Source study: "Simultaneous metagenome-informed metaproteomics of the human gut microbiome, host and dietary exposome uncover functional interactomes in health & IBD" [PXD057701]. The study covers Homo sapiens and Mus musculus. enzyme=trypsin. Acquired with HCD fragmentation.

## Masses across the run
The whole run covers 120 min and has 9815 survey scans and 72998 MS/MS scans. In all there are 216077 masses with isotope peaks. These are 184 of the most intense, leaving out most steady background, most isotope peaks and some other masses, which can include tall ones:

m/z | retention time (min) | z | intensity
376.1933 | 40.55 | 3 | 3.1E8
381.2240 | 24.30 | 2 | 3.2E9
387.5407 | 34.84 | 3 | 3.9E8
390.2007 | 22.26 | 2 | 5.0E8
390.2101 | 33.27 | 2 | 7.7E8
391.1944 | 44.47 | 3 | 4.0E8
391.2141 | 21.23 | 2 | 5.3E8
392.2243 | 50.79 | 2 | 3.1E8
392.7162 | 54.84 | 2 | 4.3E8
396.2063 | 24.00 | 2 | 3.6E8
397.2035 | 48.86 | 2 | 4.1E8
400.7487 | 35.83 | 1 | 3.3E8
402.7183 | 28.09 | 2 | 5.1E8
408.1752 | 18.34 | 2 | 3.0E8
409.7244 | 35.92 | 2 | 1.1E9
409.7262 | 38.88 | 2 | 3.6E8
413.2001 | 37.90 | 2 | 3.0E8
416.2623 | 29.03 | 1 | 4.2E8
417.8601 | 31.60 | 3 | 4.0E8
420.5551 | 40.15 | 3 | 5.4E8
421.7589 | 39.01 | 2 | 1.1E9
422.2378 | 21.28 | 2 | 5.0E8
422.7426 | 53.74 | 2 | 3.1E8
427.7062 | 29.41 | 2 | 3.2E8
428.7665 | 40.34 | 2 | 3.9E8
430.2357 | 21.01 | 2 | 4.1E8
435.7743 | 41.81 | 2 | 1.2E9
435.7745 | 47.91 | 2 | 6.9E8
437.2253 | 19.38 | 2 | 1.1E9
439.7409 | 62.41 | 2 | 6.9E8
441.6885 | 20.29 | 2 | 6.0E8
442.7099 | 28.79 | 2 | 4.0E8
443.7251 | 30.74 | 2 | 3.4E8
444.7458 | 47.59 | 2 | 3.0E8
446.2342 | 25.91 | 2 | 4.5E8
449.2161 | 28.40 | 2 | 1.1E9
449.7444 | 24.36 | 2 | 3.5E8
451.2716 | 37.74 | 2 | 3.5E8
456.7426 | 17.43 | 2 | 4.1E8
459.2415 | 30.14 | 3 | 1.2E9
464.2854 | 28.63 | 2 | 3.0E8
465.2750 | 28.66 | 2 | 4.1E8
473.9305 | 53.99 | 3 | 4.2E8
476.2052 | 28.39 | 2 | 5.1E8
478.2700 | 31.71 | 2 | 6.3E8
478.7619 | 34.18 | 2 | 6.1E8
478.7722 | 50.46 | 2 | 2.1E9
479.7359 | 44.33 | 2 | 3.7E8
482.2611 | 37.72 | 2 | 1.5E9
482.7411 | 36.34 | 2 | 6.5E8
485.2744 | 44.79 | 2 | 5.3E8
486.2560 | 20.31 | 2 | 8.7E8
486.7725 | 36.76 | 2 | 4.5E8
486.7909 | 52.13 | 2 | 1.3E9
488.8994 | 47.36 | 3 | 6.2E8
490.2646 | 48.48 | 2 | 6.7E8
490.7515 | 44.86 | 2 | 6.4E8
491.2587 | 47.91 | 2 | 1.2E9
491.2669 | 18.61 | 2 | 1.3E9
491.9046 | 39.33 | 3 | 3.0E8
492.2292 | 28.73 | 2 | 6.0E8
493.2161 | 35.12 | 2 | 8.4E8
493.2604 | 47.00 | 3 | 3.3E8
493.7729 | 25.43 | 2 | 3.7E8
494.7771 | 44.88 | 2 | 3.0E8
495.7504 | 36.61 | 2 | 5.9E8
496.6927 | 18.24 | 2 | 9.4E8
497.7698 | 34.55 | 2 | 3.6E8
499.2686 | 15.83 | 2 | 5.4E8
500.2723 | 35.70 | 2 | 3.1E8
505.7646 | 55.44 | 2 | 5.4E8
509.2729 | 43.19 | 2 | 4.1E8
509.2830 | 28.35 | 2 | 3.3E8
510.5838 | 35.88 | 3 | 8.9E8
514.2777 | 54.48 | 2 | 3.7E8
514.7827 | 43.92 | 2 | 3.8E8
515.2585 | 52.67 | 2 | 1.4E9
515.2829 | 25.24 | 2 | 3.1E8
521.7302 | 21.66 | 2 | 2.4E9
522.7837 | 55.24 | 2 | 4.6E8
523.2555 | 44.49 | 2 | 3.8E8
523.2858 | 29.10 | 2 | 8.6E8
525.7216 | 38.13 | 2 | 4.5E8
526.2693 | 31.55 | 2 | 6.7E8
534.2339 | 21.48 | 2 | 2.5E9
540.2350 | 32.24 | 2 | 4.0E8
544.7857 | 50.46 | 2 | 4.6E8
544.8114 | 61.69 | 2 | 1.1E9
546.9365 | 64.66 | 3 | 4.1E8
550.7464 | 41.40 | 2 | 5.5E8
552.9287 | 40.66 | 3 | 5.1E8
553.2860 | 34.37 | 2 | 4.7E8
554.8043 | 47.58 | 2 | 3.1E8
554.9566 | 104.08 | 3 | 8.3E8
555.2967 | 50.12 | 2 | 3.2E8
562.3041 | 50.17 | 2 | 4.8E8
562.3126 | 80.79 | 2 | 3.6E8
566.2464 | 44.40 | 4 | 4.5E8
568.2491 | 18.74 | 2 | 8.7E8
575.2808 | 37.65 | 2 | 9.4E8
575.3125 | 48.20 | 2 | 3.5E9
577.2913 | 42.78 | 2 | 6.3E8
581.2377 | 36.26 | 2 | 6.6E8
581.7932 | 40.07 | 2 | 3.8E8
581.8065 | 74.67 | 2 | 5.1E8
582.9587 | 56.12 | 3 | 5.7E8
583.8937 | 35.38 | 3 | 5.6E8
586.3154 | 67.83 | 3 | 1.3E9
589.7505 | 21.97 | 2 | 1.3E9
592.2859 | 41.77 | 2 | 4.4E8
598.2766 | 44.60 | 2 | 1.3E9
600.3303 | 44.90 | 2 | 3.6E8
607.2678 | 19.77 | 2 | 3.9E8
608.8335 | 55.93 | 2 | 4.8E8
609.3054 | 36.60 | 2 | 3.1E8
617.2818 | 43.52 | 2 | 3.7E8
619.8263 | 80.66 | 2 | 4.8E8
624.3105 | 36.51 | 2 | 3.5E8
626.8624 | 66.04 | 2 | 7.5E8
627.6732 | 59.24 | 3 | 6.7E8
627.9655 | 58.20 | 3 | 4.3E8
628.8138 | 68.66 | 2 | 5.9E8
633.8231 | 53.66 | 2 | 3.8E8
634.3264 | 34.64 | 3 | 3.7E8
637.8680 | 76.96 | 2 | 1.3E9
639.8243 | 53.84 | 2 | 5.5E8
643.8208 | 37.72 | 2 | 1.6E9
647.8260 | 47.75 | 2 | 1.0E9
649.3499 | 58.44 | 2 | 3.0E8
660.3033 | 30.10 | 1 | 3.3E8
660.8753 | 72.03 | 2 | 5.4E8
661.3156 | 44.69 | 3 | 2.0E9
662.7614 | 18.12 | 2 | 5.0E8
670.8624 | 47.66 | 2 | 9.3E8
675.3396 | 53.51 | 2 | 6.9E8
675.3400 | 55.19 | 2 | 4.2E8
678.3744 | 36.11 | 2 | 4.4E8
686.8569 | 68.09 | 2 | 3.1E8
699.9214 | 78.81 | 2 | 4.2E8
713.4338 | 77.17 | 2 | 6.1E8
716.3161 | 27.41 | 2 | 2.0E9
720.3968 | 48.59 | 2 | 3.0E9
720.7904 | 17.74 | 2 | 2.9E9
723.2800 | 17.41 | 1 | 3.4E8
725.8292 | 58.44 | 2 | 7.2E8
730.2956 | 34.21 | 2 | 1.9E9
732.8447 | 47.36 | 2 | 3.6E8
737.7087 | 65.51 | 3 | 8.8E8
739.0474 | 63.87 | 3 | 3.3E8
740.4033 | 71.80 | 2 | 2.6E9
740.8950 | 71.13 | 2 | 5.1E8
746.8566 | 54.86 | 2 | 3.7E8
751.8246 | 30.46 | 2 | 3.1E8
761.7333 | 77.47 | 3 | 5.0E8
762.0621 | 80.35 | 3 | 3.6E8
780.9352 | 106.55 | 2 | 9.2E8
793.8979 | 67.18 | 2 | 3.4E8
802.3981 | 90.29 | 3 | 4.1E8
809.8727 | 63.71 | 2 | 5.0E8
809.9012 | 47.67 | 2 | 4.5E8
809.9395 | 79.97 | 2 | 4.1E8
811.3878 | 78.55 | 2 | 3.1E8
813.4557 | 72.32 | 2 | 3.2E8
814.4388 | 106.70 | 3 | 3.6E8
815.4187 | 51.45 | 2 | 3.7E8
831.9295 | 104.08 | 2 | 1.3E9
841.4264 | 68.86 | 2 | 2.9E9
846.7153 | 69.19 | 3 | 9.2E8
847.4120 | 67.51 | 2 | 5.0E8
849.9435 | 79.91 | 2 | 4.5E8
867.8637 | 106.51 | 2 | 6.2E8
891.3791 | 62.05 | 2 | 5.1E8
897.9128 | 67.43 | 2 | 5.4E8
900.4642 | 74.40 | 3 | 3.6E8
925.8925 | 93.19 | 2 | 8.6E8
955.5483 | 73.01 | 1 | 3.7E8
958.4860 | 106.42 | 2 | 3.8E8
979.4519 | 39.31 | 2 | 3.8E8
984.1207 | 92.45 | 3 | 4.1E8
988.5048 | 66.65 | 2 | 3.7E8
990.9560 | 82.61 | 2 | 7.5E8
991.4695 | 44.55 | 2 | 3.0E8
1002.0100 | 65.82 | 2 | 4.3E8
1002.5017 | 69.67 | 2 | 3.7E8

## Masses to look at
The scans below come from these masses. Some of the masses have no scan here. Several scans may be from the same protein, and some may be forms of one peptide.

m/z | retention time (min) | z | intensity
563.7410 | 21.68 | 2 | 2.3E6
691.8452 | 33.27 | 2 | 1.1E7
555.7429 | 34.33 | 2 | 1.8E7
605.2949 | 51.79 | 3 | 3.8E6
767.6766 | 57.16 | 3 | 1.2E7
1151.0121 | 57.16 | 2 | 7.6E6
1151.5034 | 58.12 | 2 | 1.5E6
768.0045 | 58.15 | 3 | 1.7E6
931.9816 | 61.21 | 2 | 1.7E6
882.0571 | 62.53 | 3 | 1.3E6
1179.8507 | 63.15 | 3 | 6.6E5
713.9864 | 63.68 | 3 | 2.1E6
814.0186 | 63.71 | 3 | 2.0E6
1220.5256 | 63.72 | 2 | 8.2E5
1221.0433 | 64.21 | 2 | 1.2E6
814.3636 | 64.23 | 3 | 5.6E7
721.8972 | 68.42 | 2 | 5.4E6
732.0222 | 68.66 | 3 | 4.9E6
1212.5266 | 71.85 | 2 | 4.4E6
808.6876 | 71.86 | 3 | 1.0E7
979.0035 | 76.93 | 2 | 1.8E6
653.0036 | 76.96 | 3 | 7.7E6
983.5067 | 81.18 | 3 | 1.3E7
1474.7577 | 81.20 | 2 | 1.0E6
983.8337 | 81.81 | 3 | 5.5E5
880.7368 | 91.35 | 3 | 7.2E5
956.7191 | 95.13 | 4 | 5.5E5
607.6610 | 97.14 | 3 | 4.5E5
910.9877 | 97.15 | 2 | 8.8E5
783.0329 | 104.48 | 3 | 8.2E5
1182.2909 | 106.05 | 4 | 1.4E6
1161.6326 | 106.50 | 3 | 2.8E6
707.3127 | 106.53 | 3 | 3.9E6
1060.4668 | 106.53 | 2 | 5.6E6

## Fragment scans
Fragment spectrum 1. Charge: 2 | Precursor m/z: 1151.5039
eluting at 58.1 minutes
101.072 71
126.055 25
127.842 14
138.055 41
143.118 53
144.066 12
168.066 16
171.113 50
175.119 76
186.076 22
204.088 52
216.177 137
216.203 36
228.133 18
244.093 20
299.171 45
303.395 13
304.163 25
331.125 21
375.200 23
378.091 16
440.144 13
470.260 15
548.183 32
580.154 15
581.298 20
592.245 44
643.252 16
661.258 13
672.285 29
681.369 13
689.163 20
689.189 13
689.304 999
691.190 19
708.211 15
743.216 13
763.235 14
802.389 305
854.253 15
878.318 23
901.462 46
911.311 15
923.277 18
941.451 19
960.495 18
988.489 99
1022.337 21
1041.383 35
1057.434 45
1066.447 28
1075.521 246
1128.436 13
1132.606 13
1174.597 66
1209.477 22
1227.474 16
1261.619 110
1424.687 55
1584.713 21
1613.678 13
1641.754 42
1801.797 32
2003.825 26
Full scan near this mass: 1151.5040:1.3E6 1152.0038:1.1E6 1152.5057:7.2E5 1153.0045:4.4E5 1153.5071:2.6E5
Rank 1: AVQN[Deamidated]SC[Carbamidomethyl]GC[Carbamidomethyl]YSVSSVLPGC[Carbamidomethyl]AER - 0.98
From: Ig-like domain-containing protein (Q9DCD9, Mus musculus)
Ions assigned: 175.119 y1; 304.163 y2; 375.200 y3; 592.245 y5; 689.304 y6; 802.389 y7; 901.462 y8; 988.489 y9; 1075.521 y10; 1174.597 y11; 1261.619 y12; 1424.687 y13; 1584.713 y14; 1641.754 y15; 1801.797 y16; 2003.825 y18; 1066.447 y19^2; 171.113 b2; 299.171 b3; 661.258 b6; 878.318 b8; 1041.383 b9; 1227.474 b11; 1613.678 b15; 672.285 y6-17; 1057.434 y19-18^2; 643.252 b6-18; 1209.477 b11-18; 143.118 a2; 228.133 VQ internal; 244.093 QN[Deamidated] internal; 331.125 QN[Deamidated]S internal; 378.091 C[Carbamidomethyl]GC[Carbamidomethyl] internal; 101.072 Imm-Q

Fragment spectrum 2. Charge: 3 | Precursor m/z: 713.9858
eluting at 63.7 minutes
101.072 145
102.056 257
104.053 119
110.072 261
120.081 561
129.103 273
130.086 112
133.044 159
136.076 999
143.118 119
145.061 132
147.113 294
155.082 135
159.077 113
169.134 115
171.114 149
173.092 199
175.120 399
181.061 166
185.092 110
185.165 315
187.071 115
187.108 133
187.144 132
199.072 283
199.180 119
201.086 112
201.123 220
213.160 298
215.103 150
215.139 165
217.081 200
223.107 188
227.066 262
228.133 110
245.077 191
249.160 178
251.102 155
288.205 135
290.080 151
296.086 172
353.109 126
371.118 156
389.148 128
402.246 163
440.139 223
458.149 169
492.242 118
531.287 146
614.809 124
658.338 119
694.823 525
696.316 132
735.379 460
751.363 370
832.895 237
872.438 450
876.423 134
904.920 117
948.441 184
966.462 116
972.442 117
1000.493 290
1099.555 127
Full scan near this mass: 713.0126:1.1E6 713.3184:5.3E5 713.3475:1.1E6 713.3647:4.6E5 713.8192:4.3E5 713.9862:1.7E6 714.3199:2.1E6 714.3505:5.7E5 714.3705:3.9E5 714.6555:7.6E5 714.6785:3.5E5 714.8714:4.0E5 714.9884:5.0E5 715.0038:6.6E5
Rank 1: EDSGSYLC[Carbamidomethyl]EVQHGFEVQR - 0.99
From: Cell adhesion molecule CEACAM20 (Ceacam20, Q9D2Z1, Mus musculus)
Ions assigned: 175.120 y1; 402.246 y3; 531.287 y4; 735.379 y6; 872.438 y7; 1000.493 y8; 1099.555 y9; 614.809 y10^2; 694.823 y11^2; 751.363 y12^2; 832.895 y13^2; 904.920 y15^2; 948.441 y16^2; 245.077 b2; 492.242 y8-17^2; 227.066 b2-18; 371.118 b4-18; 458.149 b5-18; 102.056 a1; 217.081 a2; 145.061 SG internal; 223.107 SY-28 internal; 228.133 VQ internal; 251.102 SY internal; 290.080 C[Carbamidomethyl]E internal; 389.148 C[Carbamidomethyl]EV internal; 101.072 Imm-Q; 110.072 Imm-H; 120.081 Imm-F; 133.044 Imm-C(cam); 136.076 Imm-Y

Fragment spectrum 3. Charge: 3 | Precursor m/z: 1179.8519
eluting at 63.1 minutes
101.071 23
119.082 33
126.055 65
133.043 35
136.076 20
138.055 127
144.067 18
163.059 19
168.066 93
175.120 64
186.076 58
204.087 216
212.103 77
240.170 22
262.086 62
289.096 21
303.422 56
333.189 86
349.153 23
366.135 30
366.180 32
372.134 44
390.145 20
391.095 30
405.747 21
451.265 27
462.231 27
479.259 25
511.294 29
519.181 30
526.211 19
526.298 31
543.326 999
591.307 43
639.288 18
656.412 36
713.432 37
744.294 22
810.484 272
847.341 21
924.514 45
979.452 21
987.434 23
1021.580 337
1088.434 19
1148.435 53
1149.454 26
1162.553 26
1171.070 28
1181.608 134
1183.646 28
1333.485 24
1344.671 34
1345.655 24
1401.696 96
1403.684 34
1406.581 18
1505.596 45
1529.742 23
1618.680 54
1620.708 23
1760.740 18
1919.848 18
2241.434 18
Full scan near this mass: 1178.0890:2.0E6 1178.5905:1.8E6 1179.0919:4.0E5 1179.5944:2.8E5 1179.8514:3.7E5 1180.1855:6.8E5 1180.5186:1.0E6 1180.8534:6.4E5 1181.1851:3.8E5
Rank 1: TC[Carbamidomethyl]QEN[Deamidated]GRWDGQTAIC[Carbamidomethyl]DDGAGYC[Carbamidomethyl]PNPGIPIGTR - 0.95
From: Complement factor B (Cfb, P04186, Mus musculus)
Ions assigned: 175.120 y1; 333.189 y3; 543.326 y5; 656.412 y6; 713.432 y7; 810.484 y8; 405.747 y8^2; 924.514 y9; 1021.580 y10; 511.294 y10^2; 1181.608 y11; 591.307 y11^2; 1344.671 y12; 1401.696 y13; 1529.742 y15; 1919.848 y18; 262.086 b2; 390.145 b3; 519.181 b4; 847.341 b7; 1148.435 b9; 1505.596 b13; 1618.680 b14; 526.298 y5-17; 372.134 b3-18; 744.294 b13-18^2; 1760.740 b15-18; 1088.434 b20-18^2; 212.103 PN internal; 289.096 C[Carbamidomethyl]Q internal; 349.153 GAGY internal; 366.180 PNPG internal; 391.095 C[Carbamidomethyl]DD internal; 479.259 PNPGI internal; 101.071 Imm-Q; 133.043 Imm-C(cam); 136.076 Imm-Y

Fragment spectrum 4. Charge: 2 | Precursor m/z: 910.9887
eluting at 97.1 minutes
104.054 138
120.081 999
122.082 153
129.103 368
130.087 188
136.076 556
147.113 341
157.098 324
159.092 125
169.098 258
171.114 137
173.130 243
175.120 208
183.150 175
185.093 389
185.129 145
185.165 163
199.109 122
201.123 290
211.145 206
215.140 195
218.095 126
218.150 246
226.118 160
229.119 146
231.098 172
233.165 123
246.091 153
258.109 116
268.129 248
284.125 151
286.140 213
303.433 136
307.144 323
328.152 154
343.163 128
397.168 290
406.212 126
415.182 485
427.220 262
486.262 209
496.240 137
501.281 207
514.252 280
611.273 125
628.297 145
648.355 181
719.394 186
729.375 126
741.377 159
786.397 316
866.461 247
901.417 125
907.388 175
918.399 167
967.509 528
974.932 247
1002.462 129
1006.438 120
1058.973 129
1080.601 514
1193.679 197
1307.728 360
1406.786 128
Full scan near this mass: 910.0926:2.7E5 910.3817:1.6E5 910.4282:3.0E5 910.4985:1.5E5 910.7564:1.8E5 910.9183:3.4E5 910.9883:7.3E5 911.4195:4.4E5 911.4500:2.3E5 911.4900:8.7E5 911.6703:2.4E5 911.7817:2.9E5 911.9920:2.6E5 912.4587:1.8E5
Rank 1: SPTEVNLLTFASTLEAK - 0.99
From: Prominin-1 (Prom1, O54990, Mus musculus)
Ions assigned: 147.113 y1; 218.150 y2; 648.355 y6; 719.394 y7; 866.461 y8; 967.509 y9; 1080.601 y10; 1193.679 y11; 1307.728 y12; 1406.786 y13; 185.093 b2; 286.140 b3; 415.182 b4; 514.252 b5; 628.297 b6; 741.377 b7; 129.103 y1-18; 130.087 y1-17; 201.123 y2-17; 268.129 b3-18; 397.168 b4-18; 496.240 b5-18; 611.273 b6-17; 157.098 a2; 171.114 PT-28 internal; 199.109 PT internal; 215.140 LT internal; 229.119 EV internal; 231.098 TE internal; 328.152 PTE internal; 343.163 EVN internal; 427.220 PTEV internal; 120.081 Imm-F

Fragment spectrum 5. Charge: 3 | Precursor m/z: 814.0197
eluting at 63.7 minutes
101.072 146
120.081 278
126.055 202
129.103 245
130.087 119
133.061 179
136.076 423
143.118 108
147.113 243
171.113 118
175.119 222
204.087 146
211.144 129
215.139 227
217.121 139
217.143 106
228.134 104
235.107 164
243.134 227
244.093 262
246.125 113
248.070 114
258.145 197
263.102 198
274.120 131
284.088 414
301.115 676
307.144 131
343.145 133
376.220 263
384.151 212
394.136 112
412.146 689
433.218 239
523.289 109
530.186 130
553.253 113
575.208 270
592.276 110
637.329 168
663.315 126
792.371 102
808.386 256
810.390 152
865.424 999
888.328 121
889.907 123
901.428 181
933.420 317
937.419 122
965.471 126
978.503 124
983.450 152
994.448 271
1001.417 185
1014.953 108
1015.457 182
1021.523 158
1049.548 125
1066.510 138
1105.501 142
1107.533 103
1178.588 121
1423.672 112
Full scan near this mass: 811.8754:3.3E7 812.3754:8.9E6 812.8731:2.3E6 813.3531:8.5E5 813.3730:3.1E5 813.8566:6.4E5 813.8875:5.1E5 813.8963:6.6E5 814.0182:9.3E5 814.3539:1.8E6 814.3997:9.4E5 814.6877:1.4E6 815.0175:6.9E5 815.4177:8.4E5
Rank 1: [Gln->pyro-Glu]-QGDQYSC[Carbamidomethyl]M[Oxidation]VGHEALPMNFTQK - 0.99
From: Ig-like domain-containing protein (Q9DCD9, Mus musculus)
Ions assigned: 147.113 y1; 376.220 y3; 523.289 y4; 637.329 y5; 865.424 y7; 433.218 y7^2; 978.503 y8; 1049.548 y9; 1178.588 y10; 889.907 y15^2; 933.420 y16^2; 1014.953 y17^2; 284.088 b3; 412.146 b4; 575.208 b5; 129.103 y1-18; 130.087 y1-17; 258.145 y2-17; 901.428 y16-64^2; 394.136 b4-18; 384.151 a4; 211.144 LP internal; 244.093 DQ internal; 248.070 SC[Carbamidomethyl] internal; 301.115 GDQ internal; 343.145 PMN internal; 101.072 Imm-Q; 120.081 Imm-F; 136.076 Imm-Y; 1015.457 y17^2 isotope

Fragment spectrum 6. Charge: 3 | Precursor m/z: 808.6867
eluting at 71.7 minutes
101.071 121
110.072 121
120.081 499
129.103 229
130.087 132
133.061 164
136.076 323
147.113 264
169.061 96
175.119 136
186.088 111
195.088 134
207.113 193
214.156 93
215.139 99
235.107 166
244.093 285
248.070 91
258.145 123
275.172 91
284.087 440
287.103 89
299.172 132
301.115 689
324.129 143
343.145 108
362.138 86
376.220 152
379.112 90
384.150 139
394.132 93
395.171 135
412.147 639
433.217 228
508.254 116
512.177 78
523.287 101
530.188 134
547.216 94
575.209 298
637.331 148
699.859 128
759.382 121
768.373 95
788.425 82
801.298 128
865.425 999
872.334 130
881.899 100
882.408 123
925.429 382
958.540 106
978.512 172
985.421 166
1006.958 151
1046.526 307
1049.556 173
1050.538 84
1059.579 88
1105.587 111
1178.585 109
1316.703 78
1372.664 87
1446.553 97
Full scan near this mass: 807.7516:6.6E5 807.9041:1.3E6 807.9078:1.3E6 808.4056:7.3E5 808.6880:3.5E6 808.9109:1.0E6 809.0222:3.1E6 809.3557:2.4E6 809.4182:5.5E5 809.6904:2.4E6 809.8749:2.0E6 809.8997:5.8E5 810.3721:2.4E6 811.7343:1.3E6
Against scan 5, this peptide measures about 16.00 Da lighter. Recurring here: that scan's y3, y4, y5, y7, y7^2, y8, y9 and y10. Shifted by that mass, divided by the ion's charge: scan 5's y15^2 to 881.899, y16^2 to 925.429, y17^2 to 1006.958.
Rank 1: [Gln->pyro-Glu]-QGDQYSC[Carbamidomethyl]MVGHEALPMNFTQK - 0.99
From: Ig-like domain-containing protein (Q9DCD9, Mus musculus)
Ions assigned: 147.113 y1; 275.172 y2; 376.220 y3; 523.287 y4; 637.331 y5; 768.373 y6; 865.425 y7; 433.217 y7^2; 978.512 y8; 1049.556 y9; 1178.585 y10; 1372.664 y12; 881.899 y15^2; 925.429 y16^2; 1006.958 y17^2; 169.061 b2; 284.087 b3; 412.147 b4; 575.209 b5; 1446.553 b13; 129.103 y1-18; 130.087 y1-17; 258.145 y2-17; 394.132 b4-18; 384.150 a4; 547.216 a5; 195.088 GH internal; 244.093 DQ internal; 248.070 SC[Carbamidomethyl] internal; 301.115 GDQ internal; 324.129 GHE internal; 343.145 PMN internal; 379.112 SC[Carbamidomethyl]M internal; 395.171 GHEA internal; 101.071 Imm-Q; 110.072 Imm-H; 120.081 Imm-F; 136.076 Imm-Y; 882.408 y15^2 isotope

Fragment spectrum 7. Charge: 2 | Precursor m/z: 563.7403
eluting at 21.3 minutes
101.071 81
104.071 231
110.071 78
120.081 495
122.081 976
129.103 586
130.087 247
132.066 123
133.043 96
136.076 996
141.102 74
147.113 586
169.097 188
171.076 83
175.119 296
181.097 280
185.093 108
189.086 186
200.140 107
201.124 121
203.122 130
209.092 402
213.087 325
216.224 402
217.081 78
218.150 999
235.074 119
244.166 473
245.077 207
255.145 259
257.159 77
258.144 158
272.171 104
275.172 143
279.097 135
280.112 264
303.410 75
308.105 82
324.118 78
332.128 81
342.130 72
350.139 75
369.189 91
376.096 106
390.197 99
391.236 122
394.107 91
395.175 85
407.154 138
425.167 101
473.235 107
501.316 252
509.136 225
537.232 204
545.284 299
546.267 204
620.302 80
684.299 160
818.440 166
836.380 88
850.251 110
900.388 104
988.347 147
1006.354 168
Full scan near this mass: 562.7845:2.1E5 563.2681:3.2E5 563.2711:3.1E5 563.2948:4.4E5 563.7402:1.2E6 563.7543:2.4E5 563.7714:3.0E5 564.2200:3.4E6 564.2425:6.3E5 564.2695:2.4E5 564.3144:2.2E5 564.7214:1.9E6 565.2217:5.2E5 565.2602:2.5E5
Rank 1: EPDTFM[Oxidation]DQK - 0.99
From: Cadherin-1 (Cdh1, P09803, Mus musculus)
Ions assigned: 147.113 y1; 275.172 y2; 390.197 y3; 537.232 y4; 684.299 y5; 900.388 y7; 342.130 b3; 129.103 y1-18; 130.087 y1-17; 257.159 y2-18; 258.144 y2-17; 473.235 y4-64; 620.302 y5-64; 836.380 y7-64; 209.092 b2-18; 324.118 b3-18; 425.167 b4-18; 101.071 Imm-Q; 120.081 Imm-F

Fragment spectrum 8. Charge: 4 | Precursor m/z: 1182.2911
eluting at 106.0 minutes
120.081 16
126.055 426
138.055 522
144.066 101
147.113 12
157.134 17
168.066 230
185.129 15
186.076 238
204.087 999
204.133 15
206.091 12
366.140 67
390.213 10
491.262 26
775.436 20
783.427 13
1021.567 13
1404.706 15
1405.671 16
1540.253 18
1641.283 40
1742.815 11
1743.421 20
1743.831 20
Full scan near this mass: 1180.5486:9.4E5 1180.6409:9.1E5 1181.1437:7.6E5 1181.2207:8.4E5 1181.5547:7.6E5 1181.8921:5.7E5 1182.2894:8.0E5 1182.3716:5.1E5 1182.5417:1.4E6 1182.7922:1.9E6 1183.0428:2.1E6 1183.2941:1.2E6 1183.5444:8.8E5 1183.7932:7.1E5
Rank 1: unknown

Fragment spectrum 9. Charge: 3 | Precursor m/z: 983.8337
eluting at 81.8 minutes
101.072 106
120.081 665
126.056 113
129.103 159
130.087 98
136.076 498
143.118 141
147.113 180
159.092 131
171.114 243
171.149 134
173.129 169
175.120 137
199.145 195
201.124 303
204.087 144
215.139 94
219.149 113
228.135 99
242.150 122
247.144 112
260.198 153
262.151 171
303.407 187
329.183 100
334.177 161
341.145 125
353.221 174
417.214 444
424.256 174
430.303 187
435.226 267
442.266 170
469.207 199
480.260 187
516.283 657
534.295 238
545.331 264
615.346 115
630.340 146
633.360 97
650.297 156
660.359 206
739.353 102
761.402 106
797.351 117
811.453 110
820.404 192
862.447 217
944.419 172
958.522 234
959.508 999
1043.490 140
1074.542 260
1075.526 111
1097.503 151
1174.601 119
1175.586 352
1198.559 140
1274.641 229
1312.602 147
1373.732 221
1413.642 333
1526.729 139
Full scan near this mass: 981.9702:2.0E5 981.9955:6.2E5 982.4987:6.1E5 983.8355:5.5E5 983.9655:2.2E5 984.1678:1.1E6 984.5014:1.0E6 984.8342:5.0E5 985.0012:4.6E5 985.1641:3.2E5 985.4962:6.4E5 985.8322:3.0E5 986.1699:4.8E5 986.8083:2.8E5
Rank 1: AVYTVVNDPDQQFVVVTDPTTN[Deamidated]DGILK - 0.99
From: Cadherin-1 (Cdh1, P09803, Mus musculus)
Ions assigned: 147.113 y1; 260.198 y2; 430.303 y4; 545.331 y5; 660.359 y6; 761.402 y7; 959.508 y9; 480.260 y9^2; 1074.542 y10; 1175.586 y11; 1274.641 y12; 1373.732 y13; 171.114 b2; 334.177 b3; 435.226 b4; 534.295 b5; 633.360 b6; 862.447 b8; 129.103 y1-18; 130.087 y1-17; 417.214 b4-18; 516.283 b5-18; 615.346 b6-18; 143.118 a2; 171.149 VV-28 internal; 173.129 TV-28 internal; 199.145 VV internal; 201.124 TV internal; 219.149 FV-28 internal; 247.144 FV internal; 341.145 PDQ internal; 469.207 PDQQ internal; 101.072 Imm-Q; 120.081 Imm-F; 136.076 Imm-Y

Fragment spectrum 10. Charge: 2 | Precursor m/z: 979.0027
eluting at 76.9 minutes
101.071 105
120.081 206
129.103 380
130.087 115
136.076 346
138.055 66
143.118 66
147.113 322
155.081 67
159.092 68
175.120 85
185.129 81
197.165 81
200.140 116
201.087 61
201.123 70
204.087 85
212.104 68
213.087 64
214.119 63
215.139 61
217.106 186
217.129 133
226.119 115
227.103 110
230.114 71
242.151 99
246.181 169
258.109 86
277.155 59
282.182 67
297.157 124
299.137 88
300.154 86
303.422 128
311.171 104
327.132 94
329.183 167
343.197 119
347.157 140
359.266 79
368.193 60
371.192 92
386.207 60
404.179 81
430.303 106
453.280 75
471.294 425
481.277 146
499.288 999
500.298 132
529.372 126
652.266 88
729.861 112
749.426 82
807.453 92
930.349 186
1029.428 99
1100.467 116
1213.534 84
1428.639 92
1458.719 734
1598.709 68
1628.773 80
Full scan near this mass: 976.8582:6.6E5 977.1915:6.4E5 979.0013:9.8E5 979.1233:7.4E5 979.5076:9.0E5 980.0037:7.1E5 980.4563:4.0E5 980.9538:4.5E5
Rank 1: KAEGIPEFYDYDVALVK - 0.99
From: Complement factor B (Cfb, P04186, Mus musculus)
Ions assigned: 147.113 y1; 246.181 y2; 359.266 y3; 430.303 y4; 529.372 y5; 1458.719 y12; 729.861 y12^2; 200.140 b2; 329.183 b3; 386.207 b4; 499.288 b5; 1428.639 b12; 129.103 y1-18; 130.087 y1-17; 311.171 b3-18; 368.193 b4-18; 481.277 b5-18; 471.294 a5; 185.129 AL internal; 201.087 AE internal; 227.103 PE internal; 258.109 AEG internal; 300.154 EGI internal; 371.192 AEGI internal; 652.266 PEFYD internal; 120.081 Imm-F; 136.076 Imm-Y

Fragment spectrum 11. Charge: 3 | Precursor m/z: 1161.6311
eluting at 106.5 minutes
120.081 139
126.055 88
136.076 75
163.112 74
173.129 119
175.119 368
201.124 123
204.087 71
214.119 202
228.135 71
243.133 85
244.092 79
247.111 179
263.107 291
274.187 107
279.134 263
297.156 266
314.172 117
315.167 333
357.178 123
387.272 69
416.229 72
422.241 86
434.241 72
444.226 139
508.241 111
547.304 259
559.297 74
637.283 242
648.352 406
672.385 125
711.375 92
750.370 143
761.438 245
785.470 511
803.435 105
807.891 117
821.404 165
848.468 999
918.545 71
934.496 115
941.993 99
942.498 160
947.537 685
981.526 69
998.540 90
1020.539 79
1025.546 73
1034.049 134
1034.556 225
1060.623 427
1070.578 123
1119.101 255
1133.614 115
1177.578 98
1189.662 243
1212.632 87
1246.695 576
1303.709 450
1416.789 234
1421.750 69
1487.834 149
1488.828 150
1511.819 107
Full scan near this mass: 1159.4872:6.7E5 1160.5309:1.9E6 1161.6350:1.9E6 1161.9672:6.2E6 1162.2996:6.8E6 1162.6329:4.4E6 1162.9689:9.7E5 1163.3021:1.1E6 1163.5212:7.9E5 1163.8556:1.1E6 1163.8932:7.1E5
Rank 1: VNTFPPQVHLLPPPSEELALNELVSLTC[Carbamidomethyl]LVR - 0.50; alternatively VNTFPPQVHLIPPPSEELALNELVSLTC[Carbamidomethyl]LVR - 0.50
From: Ig-like domain-containing protein (Q9DCD9, Mus musculus)
Ions assigned (first sequence): 175.119 y1; 274.187 y2; 387.272 y3; 547.304 y4; 648.352 y5; 761.438 y6; 848.468 y7; 947.537 y8; 1060.623 y9; 1189.662 y10; 1303.709 y11; 1416.789 y12; 1487.834 y13; 1070.578 y19^2; 1119.101 y20^2; 214.119 b2; 315.167 b3; 1020.539 b9; 1133.614 b10; 1246.695 b11; 672.385 b12^2; 941.993 b17^2; 998.540 b18^2; 1034.049 b19^2; 416.229 y7-17^2; 297.156 b3-18; 444.226 b4-18; 1025.546 b19-17^2; 173.129 SL-28 internal; 201.124 SL internal; 228.135 QV internal; 243.133 EL internal; 244.092 NE internal; 314.172 ELA internal; 357.178 LNE internal; 422.241 PPQV internal; 508.241 PPPSE internal; 559.297 PPQVH internal; 637.283 PPPSEE internal; 120.081 Imm-F; 942.498 b17^2 isotope; 1034.556 b19^2 isotope; 1488.828 y13 isotope

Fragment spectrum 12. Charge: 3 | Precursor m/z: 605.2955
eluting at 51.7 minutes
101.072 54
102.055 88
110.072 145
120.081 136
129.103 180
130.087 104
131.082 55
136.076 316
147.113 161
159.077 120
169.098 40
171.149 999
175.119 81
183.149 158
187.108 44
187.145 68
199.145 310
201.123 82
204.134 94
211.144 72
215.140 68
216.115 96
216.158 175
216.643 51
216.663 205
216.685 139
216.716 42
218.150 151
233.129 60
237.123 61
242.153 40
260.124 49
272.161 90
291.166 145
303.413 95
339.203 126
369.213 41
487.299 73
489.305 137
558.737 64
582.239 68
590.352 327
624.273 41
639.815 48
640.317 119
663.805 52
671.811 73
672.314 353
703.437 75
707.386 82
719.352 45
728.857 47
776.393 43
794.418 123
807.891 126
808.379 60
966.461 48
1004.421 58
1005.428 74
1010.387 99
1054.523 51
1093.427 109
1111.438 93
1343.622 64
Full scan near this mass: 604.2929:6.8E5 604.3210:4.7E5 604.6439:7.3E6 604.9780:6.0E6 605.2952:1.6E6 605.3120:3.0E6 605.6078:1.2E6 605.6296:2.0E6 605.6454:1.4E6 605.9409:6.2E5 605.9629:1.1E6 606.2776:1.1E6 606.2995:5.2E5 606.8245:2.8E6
Rank 1: C[Pyro-carbamidomethyl]TVTHPESDTLTGTIAK - 0.70
From: Ig-like domain-containing protein (Q9DCD9, Mus musculus), if the peptide is right
Ions assigned: 147.113 y1; 218.150 y2; 216.643 y4^2; 489.305 y5; 590.352 y6; 703.437 y7; 582.239 b5; 1010.387 b9; 1111.438 b10; 129.103 y1-18; 130.087 y1-17; 201.123 y2-17; 1093.427 b10-18; 260.124 TGT internal; 272.161 LTG internal; 102.055 Imm-E; 110.072 Imm-H

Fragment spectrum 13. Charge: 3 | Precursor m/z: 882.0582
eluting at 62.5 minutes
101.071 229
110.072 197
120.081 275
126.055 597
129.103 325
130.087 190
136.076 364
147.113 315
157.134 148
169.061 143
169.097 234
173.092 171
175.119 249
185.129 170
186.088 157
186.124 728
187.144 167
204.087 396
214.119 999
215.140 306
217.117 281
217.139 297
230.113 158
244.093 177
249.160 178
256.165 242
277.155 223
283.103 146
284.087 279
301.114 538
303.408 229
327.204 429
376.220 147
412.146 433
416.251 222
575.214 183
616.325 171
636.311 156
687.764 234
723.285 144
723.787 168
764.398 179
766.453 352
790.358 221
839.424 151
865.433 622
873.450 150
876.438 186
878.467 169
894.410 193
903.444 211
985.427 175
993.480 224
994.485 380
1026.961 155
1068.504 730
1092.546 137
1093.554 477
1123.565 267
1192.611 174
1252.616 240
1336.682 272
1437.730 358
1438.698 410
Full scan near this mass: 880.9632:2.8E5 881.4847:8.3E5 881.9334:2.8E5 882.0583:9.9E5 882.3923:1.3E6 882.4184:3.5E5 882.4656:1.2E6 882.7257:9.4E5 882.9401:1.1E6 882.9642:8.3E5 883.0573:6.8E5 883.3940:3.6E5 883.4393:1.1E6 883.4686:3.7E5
Rank 1: QGDQYSC[Carbamidomethyl]MVGHEALPMN[HexNAc]FTQK - 0.35
From: Ig-like domain-containing protein (Q9DCD9, Mus musculus), if the peptide is right
Ions assigned: 147.113 y1; 376.220 y3; 1068.504 y7; 1252.616 y9; 903.444 y14^2; 1026.961 y16^2; 186.088 b2; 301.114 b3; 129.103 y1-18; 130.087 y1-17; 169.061 b2-17; 283.103 b3-18; 284.087 b3-17; 412.146 b4-17; 575.214 b5-17; 687.764 b12-18^2; 723.285 b13-18^2; 101.071 a1; 110.072 Imm-H; 120.081 Imm-F; 136.076 Imm-Y; 723.787 b13-18^2 isotope

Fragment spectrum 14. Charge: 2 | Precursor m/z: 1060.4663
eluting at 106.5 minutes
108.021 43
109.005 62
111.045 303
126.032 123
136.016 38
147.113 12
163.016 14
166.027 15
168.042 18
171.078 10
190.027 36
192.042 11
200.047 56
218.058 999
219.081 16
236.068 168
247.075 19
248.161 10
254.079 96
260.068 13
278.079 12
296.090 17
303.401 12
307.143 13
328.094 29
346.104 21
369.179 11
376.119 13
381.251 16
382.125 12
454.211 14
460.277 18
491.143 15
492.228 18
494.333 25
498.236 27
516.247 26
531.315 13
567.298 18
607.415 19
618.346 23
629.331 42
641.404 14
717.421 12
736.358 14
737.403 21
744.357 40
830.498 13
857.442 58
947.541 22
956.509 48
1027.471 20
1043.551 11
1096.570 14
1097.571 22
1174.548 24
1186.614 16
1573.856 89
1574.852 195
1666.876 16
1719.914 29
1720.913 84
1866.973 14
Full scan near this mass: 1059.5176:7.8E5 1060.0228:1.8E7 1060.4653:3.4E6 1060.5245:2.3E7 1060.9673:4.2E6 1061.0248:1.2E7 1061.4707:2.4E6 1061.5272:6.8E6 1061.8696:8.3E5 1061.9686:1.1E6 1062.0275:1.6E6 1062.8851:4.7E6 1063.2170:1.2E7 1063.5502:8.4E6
Rank 1: DMEDLENVFYQMIDETK - 0.90
From: Complement factor B (Cfb, P04186, Mus musculus)
Ions assigned: 147.113 y1; 248.161 y2; 492.228 y4; 736.358 y6; 1027.471 y8; 1174.548 y9; 247.075 b2; 376.119 b3; 491.143 b4; 219.081 a2

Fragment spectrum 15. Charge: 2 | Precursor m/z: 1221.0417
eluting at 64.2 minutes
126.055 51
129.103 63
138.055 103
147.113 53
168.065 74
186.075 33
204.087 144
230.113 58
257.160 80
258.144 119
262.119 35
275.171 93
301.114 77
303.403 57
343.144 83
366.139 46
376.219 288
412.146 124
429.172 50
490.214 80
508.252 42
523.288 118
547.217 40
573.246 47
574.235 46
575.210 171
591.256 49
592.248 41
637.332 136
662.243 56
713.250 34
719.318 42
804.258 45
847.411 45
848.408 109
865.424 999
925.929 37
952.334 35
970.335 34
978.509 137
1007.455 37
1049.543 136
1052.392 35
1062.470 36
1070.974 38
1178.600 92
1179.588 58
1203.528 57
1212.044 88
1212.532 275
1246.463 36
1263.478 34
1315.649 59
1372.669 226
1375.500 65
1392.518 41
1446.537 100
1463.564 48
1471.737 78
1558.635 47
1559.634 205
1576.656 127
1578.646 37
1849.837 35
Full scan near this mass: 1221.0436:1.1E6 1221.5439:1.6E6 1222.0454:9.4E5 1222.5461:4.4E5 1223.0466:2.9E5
Against scan 6, this peptide measures about 17.03 Da heavier. Shared peaks include scan 6's y3, y4, y5, y7, y8, y9, y10 and y12. Moved by the same mass: scan 6's b3 to 301.114, b4 to 429.172, b13 to 1463.564.
Rank 1: QGDQYSC[Carbamidomethyl]MVGHEALPMNFTQK - 0.99
From: Ig-like domain-containing protein (Q9DCD9, Mus musculus)
Ions assigned: 147.113 y1; 275.171 y2; 376.219 y3; 523.288 y4; 637.332 y5; 865.424 y7; 978.509 y8; 1049.543 y9; 1178.600 y10; 1315.649 y11; 1372.669 y12; 1471.737 y13; 1849.837 y16; 1070.974 y18^2; 301.114 b3; 429.172 b4; 970.335 b8; 1263.478 b11; 1392.518 b12; 1463.564 b13; 1576.656 b14; 129.103 y1-18; 257.160 y2-18; 258.144 y2-17; 847.411 y7-18; 848.408 y7-17; 1062.470 y18-17^2; 412.146 b4-17; 575.210 b5-17; 662.243 b6-17; 952.334 b8-18; 1052.392 b9-17; 1246.463 b11-17; 1375.500 b12-17; 1446.537 b13-17; 1558.635 b14-18; 1559.634 b14-17; 1212.044 p-18^2; 1212.532 p-17^2; 230.113 TQ internal; 262.119 NF internal; 343.144 PMN internal; 490.214 PMNF internal; 591.256 PMNFT internal; 719.318 PMNFTQ internal

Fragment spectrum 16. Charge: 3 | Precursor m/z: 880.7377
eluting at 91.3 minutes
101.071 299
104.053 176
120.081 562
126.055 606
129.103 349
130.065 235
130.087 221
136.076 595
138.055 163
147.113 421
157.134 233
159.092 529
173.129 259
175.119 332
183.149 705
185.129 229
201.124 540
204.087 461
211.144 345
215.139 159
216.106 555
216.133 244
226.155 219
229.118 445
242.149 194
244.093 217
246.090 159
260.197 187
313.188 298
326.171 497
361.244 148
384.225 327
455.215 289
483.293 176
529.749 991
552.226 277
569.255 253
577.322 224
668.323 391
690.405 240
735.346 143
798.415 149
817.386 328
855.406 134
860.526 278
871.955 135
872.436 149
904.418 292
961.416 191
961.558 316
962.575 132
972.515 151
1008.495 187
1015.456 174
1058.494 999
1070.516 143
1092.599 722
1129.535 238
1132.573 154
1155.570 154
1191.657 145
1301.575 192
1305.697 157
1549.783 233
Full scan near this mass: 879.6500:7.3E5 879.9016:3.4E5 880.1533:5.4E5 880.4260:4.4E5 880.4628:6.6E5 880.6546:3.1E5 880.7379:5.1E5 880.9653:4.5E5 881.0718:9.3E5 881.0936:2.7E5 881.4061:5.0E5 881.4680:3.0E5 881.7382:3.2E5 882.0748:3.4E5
Rank 1: ALQAVYSMMSWAGDAPPEGWN[HexNAc]R - 0.40
From: Complement factor B (Cfb, P04186, Mus musculus), if the peptide is right
Ions assigned: 175.119 y1; 735.346 y4; 1058.494 y7; 529.749 y7^2; 1129.535 y8; 1301.575 y10; 185.129 b2; 313.188 b3; 384.225 b4; 483.293 b5; 157.134 a2; 244.093 AGD internal; 101.071 Imm-Q; 104.053 Imm-M; 136.076 Imm-Y; 159.092 Imm-W

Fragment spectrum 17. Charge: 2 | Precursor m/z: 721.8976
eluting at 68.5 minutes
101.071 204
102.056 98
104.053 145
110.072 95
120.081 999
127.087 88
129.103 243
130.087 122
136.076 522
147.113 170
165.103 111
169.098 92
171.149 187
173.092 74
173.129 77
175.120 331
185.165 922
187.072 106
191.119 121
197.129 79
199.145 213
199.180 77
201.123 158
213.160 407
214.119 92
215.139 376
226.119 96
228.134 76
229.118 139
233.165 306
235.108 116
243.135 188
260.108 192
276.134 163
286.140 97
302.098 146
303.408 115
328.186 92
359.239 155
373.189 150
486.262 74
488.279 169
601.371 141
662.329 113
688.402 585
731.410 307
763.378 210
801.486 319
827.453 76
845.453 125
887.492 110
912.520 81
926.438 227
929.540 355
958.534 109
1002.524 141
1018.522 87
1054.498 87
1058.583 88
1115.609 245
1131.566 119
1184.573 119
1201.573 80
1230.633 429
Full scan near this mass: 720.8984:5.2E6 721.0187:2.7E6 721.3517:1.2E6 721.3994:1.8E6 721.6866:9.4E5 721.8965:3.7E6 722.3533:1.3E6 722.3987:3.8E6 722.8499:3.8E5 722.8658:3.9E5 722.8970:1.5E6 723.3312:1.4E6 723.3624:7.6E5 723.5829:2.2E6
Rank 1: VLDGEQLSIEALR - 0.99
From: Cell adhesion molecule CEACAM20 (Ceacam20, Q9D2Z1, Mus musculus)
Ions assigned: 175.120 y1; 359.239 y3; 488.279 y4; 601.371 y5; 688.402 y6; 801.486 y7; 929.540 y8; 1058.583 y9; 1115.609 y10; 1230.633 y11; 213.160 b2; 328.186 b3; 912.520 y8-17; 185.165 a2; 286.140 LDG internal; 302.098 DGE internal; 101.071 Imm-Q; 102.056 Imm-E

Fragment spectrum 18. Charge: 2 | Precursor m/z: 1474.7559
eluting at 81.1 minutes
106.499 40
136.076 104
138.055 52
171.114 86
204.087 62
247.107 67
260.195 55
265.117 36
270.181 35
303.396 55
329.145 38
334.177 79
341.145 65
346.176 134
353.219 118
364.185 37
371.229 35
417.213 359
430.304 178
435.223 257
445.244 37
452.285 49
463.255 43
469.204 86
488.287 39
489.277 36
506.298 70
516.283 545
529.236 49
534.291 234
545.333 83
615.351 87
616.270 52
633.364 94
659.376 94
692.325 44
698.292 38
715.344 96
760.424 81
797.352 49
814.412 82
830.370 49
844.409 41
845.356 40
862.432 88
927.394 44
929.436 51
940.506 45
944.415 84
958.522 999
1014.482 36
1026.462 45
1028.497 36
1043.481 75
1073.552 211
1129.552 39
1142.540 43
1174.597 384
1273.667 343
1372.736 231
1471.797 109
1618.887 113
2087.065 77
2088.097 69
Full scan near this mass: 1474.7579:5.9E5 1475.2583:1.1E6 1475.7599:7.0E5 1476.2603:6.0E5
Compared with scan 9, this peptide measures about 0.98 Da lighter. The peaks in common include scan 9's b3, b4, b5, b6, b8, y2, y4 and y5. Shifted by that mass: scan 9's y6 to 659.376, y7 to 760.424, y9 to 958.522, y10 to 1073.552, y11 to 1174.597.
Rank 1: AVYTVVNDPDQQFVVVTDPTTNDGILK - 0.99
From: Cadherin-1 (Cdh1, P09803, Mus musculus)
Ions assigned: 260.195 y2; 430.304 y4; 545.333 y5; 659.376 y6; 760.424 y7; 958.522 y9; 1073.552 y10; 1174.597 y11; 1273.667 y12; 1372.736 y13; 1471.797 y14; 1618.887 y15; 2087.065 y19; 171.114 b2; 334.177 b3; 435.223 b4; 534.291 b5; 633.364 b6; 862.432 b8; 940.506 y9-18; 417.213 b4-18; 516.283 b5-18; 615.351 b6-18; 844.409 b8-18; 506.298 a5; 247.107 YT-18 internal; 265.117 YT internal; 329.145 VND internal; 341.145 PDQ internal; 346.176 VYT-18 internal; 364.185 VYT internal; 463.255 VYTV internal; 469.204 PDQQ internal; 616.270 PDQQF internal; 715.344 PDQQFV internal; 136.076 Imm-Y

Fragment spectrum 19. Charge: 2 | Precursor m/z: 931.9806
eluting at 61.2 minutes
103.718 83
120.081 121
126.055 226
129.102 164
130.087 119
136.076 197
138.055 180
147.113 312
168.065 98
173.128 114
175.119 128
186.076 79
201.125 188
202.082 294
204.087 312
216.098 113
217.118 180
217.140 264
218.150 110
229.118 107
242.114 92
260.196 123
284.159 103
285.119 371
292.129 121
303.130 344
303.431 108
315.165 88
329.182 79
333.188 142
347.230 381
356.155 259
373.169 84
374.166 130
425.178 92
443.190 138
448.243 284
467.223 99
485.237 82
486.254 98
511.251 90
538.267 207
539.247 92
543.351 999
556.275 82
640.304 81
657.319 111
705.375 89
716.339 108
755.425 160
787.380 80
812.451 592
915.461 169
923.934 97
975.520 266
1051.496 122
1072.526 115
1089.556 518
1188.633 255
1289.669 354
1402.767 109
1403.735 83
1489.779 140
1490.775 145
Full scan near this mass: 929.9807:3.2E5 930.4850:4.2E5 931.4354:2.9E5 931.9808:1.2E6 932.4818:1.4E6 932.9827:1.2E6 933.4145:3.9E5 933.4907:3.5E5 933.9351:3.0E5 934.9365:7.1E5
Rank 1: SNTASLTVNYGPDPVSIK - 0.99
From: Cell adhesion molecule CEACAM20 (Ceacam20, Q9D2Z1, Mus musculus)
Ions assigned: 147.113 y1; 260.196 y2; 347.230 y3; 543.351 y5; 755.425 y7; 812.451 y8; 975.520 y9; 1089.556 y10; 1188.633 y11; 1289.669 y12; 1402.767 y13; 1489.779 y14; 202.082 b2; 303.130 b3; 374.166 b4; 1051.496 b10; 129.102 y1-18; 130.087 y1-17; 1072.526 y10-17; 285.119 b3-18; 356.155 b4-18; 443.190 b5-18; 556.275 b6-18; 657.319 b7-18; 173.128 SL-28 internal; 201.125 SL internal; 216.098 NT internal; 284.159 PVS internal; 315.165 TVN internal; 136.076 Imm-Y; 1490.775 y14 isotope

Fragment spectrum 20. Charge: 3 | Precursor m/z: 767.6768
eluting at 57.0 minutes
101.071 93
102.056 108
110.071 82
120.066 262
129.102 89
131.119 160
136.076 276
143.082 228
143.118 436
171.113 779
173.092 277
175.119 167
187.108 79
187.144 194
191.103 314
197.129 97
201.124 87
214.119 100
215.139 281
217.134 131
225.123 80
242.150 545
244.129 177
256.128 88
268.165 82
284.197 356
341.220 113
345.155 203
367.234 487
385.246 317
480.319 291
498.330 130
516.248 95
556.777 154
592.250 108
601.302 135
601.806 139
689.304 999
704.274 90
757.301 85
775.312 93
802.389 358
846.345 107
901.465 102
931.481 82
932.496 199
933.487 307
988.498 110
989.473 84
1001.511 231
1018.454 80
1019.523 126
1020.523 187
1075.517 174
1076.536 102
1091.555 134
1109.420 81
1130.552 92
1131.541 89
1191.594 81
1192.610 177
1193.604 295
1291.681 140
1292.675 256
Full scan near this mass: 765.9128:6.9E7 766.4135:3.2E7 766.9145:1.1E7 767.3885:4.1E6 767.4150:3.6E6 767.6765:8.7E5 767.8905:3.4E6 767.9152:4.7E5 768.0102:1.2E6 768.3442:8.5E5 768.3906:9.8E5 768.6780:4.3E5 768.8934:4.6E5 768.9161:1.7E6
Compared with scan 1, this peptide measures about 0.98 Da lighter. The peaks in common include that scan's b2, y1, y5, y6, y7, y8, y9 and y10.
Rank 1: AVQNSC[Carbamidomethyl]GC[Carbamidomethyl]YSVSSVLPGC[Carbamidomethyl]AER - 0.90
From: Ig-like domain-containing protein (Q9DCD9, Mus musculus)
Ions assigned: 175.119 y1; 592.250 y5; 689.304 y6; 345.155 y6^2; 802.389 y7; 901.465 y8; 988.498 y9; 1075.517 y10; 171.113 b2; 1109.420 b10-18; 143.118 a2; 268.165 LPG internal; 367.234 VLPG internal; 101.071 Imm-Q; 102.056 Imm-E; 136.076 Imm-Y

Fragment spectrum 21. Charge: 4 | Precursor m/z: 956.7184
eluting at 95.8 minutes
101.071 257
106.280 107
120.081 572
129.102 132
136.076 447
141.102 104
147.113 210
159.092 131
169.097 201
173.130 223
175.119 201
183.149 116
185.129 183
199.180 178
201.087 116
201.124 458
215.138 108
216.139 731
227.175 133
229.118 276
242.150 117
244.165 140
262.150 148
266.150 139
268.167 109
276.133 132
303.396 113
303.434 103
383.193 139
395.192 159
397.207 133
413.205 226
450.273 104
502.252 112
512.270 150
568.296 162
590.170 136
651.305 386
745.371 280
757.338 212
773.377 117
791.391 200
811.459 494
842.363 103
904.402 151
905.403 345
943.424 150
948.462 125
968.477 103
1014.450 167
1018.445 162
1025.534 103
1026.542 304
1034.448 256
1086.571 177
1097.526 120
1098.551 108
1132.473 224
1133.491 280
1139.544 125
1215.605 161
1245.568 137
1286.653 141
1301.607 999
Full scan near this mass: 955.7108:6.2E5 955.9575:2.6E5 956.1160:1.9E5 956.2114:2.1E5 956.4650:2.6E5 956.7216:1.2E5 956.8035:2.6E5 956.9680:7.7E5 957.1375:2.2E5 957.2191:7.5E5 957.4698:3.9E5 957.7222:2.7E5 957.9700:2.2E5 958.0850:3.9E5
Rank 1: DITTVNFPPALASGGGYTMSSQLTLPAVEC[Carbamidomethyl]PEGESVK - 0.60
From: Ig-like domain-containing protein (Q9DCD9, Mus musculus), if the peptide is right
Ions assigned: 147.113 y1; 745.371 y7; 905.403 y8; 1034.448 y9; 1301.607 y12; 651.305 y12^2; 229.118 b2; 791.391 b7; 129.102 y1-18; 502.252 y5-17; 413.205 b4-18; 512.270 b5-18; 773.377 b7-18; 968.477 b9-17; 201.124 a2; 266.150 PPA internal; 268.167 PAV internal; 397.207 PAVE internal; 450.273 PPALA internal; 101.071 Imm-Q; 120.081 Imm-F; 136.076 Imm-Y

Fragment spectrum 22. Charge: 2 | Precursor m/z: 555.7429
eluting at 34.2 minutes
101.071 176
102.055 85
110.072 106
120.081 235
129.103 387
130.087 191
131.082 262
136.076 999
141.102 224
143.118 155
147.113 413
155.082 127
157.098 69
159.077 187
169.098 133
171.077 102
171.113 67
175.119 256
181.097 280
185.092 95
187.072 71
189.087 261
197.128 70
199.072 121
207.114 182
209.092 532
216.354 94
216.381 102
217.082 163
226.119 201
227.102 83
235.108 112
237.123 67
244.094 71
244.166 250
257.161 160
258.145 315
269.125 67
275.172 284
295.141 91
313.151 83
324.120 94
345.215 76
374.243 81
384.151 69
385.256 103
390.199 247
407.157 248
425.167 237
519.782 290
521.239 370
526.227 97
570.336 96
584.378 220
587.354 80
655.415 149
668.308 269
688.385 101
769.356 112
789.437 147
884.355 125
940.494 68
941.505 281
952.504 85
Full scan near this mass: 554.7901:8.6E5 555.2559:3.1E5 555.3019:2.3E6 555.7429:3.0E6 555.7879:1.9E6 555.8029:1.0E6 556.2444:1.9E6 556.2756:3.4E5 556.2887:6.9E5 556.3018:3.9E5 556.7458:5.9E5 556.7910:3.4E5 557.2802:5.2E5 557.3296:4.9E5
Compared with scan 7, the neutral mass is about 15.99 Da lighter. Recurring here: scan 7's y1, y2 and y3. Moved by the same mass: that scan's y4 to 521.239, y5 to 668.308.
Rank 1: EPDTFMDQK - 0.99
From: Cadherin-1 (Cdh1, P09803, Mus musculus)
Ions assigned: 147.113 y1; 275.172 y2; 390.199 y3; 521.239 y4; 668.308 y5; 769.356 y6; 227.102 b2; 129.103 y1-18; 130.087 y1-17; 257.161 y2-18; 258.145 y2-17; 209.092 b2-18; 324.120 b3-18; 425.167 b4-18; 102.055 a1; 101.071 Imm-Q; 120.081 Imm-F

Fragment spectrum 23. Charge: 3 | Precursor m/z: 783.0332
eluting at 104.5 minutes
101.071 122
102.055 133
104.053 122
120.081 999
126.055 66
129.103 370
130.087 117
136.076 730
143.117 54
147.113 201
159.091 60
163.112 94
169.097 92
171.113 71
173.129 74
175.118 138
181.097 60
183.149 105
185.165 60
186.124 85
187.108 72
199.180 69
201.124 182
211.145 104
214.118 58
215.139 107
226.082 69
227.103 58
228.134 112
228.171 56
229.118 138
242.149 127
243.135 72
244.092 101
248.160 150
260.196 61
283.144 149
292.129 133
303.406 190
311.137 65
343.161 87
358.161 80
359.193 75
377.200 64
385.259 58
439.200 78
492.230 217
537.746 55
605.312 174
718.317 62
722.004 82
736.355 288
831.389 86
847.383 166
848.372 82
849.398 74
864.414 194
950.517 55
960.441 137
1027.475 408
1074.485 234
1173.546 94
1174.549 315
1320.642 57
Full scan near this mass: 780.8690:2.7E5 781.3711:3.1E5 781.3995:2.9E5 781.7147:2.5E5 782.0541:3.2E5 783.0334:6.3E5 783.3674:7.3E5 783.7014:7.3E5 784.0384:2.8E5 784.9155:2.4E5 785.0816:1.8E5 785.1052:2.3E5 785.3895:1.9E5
Compared with scan 14, this peptide measures about 227.16 Da heavier. The peaks in common include scan 14's y1, y2, y4, y6, y8 and y9. Shifted by that mass: that scan's b4 to 718.317 (b6 here).
Rank 1: VKDMEDLENVFYQMIDETK - 0.99
From: Complement factor B (Cfb, P04186, Mus musculus)
Ions assigned: 147.113 y1; 248.160 y2; 377.200 y3; 492.230 y4; 605.312 y5; 736.355 y6; 864.414 y7; 1027.475 y8; 1174.549 y9; 228.171 b2; 718.317 b6; 831.389 b7; 960.441 b8; 1074.485 b9; 537.746 b9^2; 1173.546 b10; 129.103 y1-18; 130.087 y1-17; 359.193 y3-18; 847.383 y7-17; 211.145 b2-17; 186.124 NV-28 internal; 201.124 DL-28 internal; 214.118 NV internal; 215.139 LE-28 internal; 226.082 EN-18 internal; 229.118 DL internal; 243.135 LE internal; 244.092 EN internal; 283.144 FY-28 internal; 292.129 YQ internal; 311.137 FY internal; 343.161 ENV internal; 358.161 EDL internal; 439.200 FYQ internal; 101.071 Imm-Q; 102.055 Imm-E; 104.053 Imm-M; 120.081 Imm-F; 136.076 Imm-Y

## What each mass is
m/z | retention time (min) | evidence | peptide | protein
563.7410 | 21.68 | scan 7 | EPDTFM[Oxidation]DQK | Cdh1
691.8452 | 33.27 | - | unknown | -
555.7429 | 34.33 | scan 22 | EPDTFMDQK | Cdh1
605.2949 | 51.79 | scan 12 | C[Pyro-carbamidomethyl]TVTHPESDTLTGTIAK (uncertain) | Ig-like domain-containing protein (Q9DCD9), if the peptide is right
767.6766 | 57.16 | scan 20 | AVQNSC[Carbamidomethyl]GC[Carbamidomethyl]YSVSSVLPGC[Carbamidomethyl]AER | Ig-like domain-containing protein (Q9DCD9)
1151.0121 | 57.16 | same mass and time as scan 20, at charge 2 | AVQNSC[Carbamidomethyl]GC[Carbamidomethyl]YSVSSVLPGC[Carbamidomethyl]AER | Ig-like domain-containing protein (Q9DCD9)
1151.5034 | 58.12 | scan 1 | AVQN[Deamidated]SC[Carbamidomethyl]GC[Carbamidomethyl]YSVSSVLPGC[Carbamidomethyl]AER | Ig-like domain-containing protein (Q9DCD9)
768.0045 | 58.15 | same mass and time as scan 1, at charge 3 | AVQN[Deamidated]SC[Carbamidomethyl]GC[Carbamidomethyl]YSVSSVLPGC[Carbamidomethyl]AER | Ig-like domain-containing protein (Q9DCD9)
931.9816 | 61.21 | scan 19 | SNTASLTVNYGPDPVSIK | Ceacam20
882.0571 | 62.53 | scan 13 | QGDQYSC[Carbamidomethyl]MVGHEALPMN[HexNAc]FTQK (only a guess) | Ig-like domain-containing protein (Q9DCD9), if the peptide is right
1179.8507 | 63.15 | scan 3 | TC[Carbamidomethyl]QEN[Deamidated]GRWDGQTAIC[Carbamidomethyl]DDGAGYC[Carbamidomethyl]PNPGIPIGTR | Cfb
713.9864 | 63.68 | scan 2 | EDSGSYLC[Carbamidomethyl]EVQHGFEVQR | Ceacam20
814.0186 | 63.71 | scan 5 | [Gln->pyro-Glu]-QGDQYSC[Carbamidomethyl]M[Oxidation]VGHEALPMNFTQK | Ig-like domain-containing protein (Q9DCD9)
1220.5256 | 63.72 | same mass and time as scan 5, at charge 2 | [Gln->pyro-Glu]-QGDQYSC[Carbamidomethyl]M[Oxidation]VGHEALPMNFTQK | Ig-like domain-containing protein (Q9DCD9)
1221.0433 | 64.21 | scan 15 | QGDQYSC[Carbamidomethyl]MVGHEALPMNFTQK | Ig-like domain-containing protein (Q9DCD9)
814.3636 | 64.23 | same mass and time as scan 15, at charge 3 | QGDQYSC[Carbamidomethyl]MVGHEALPMNFTQK | Ig-like domain-containing protein (Q9DCD9)
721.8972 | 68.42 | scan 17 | VLDGEQLSIEALR | Ceacam20
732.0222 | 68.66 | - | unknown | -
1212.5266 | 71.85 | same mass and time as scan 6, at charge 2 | [Gln->pyro-Glu]-QGDQYSC[Carbamidomethyl]MVGHEALPMNFTQK | Ig-like domain-containing protein (Q9DCD9)
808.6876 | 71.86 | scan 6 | [Gln->pyro-Glu]-QGDQYSC[Carbamidomethyl]MVGHEALPMNFTQK | Ig-like domain-containing protein (Q9DCD9)
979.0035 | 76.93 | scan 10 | KAEGIPEFYDYDVALVK | Cfb
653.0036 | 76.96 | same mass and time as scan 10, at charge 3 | KAEGIPEFYDYDVALVK | Cfb
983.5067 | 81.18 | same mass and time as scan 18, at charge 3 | AVYTVVNDPDQQFVVVTDPTTNDGILK | Cdh1
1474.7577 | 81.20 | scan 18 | AVYTVVNDPDQQFVVVTDPTTNDGILK | Cdh1
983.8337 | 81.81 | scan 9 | AVYTVVNDPDQQFVVVTDPTTN[Deamidated]DGILK | Cdh1
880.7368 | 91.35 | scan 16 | ALQAVYSMMSWAGDAPPEGWN[HexNAc]R (only a guess) | Cfb, if the peptide is right
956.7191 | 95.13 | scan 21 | DITTVNFPPALASGGGYTMSSQLTLPAVEC[Carbamidomethyl]PEGESVK (uncertain) | Ig-like domain-containing protein (Q9DCD9), if the peptide is right
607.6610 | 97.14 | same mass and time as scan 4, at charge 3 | SPTEVNLLTFASTLEAK | Prom1
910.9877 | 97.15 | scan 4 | SPTEVNLLTFASTLEAK | Prom1
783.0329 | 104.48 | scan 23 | VKDMEDLENVFYQMIDETK | Cfb
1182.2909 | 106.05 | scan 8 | unknown | -
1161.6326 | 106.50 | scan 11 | VNTFPPQVHLLPPPSEELALNELVSLTC[Carbamidomethyl]LVR (I or L uncertain) | Ig-like domain-containing protein (Q9DCD9)
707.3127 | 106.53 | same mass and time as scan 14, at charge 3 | DMEDLENVFYQMIDETK | Cfb
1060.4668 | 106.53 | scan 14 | DMEDLENVFYQMIDETK | Cfb

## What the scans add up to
- Scans 1, 5, 6, 11, 15 and 20: 3 peptides of Ig-like domain-containing protein (Q9DCD9, Mus musculus). These scans cover residues 248-268, 296-326 and 380-400 of its 426 residues. Scans 12, 13 and 21 may belong here too.
- Scans 2, 17 and 19: 3 peptides of Cell adhesion molecule CEACAM20 (Ceacam20, Q9D2Z1, Mus musculus). These scans cover residues 113-148 and 378-390 of its 577 residues.
- Scans 3, 10, 14 and 23: 4 peptides of Complement factor B (Cfb, P04186, Mus musculus). These scans cover residues 141-172, 452-470 and 562-578 of its 761 residues. Scan 16 may belong here too.
- Scans 7, 9, 18 and 22: 2 peptides of Cadherin-1 (Cdh1, P09803, Mus musculus). These scans cover residues 413-439 and 514-522 of its 884 residues.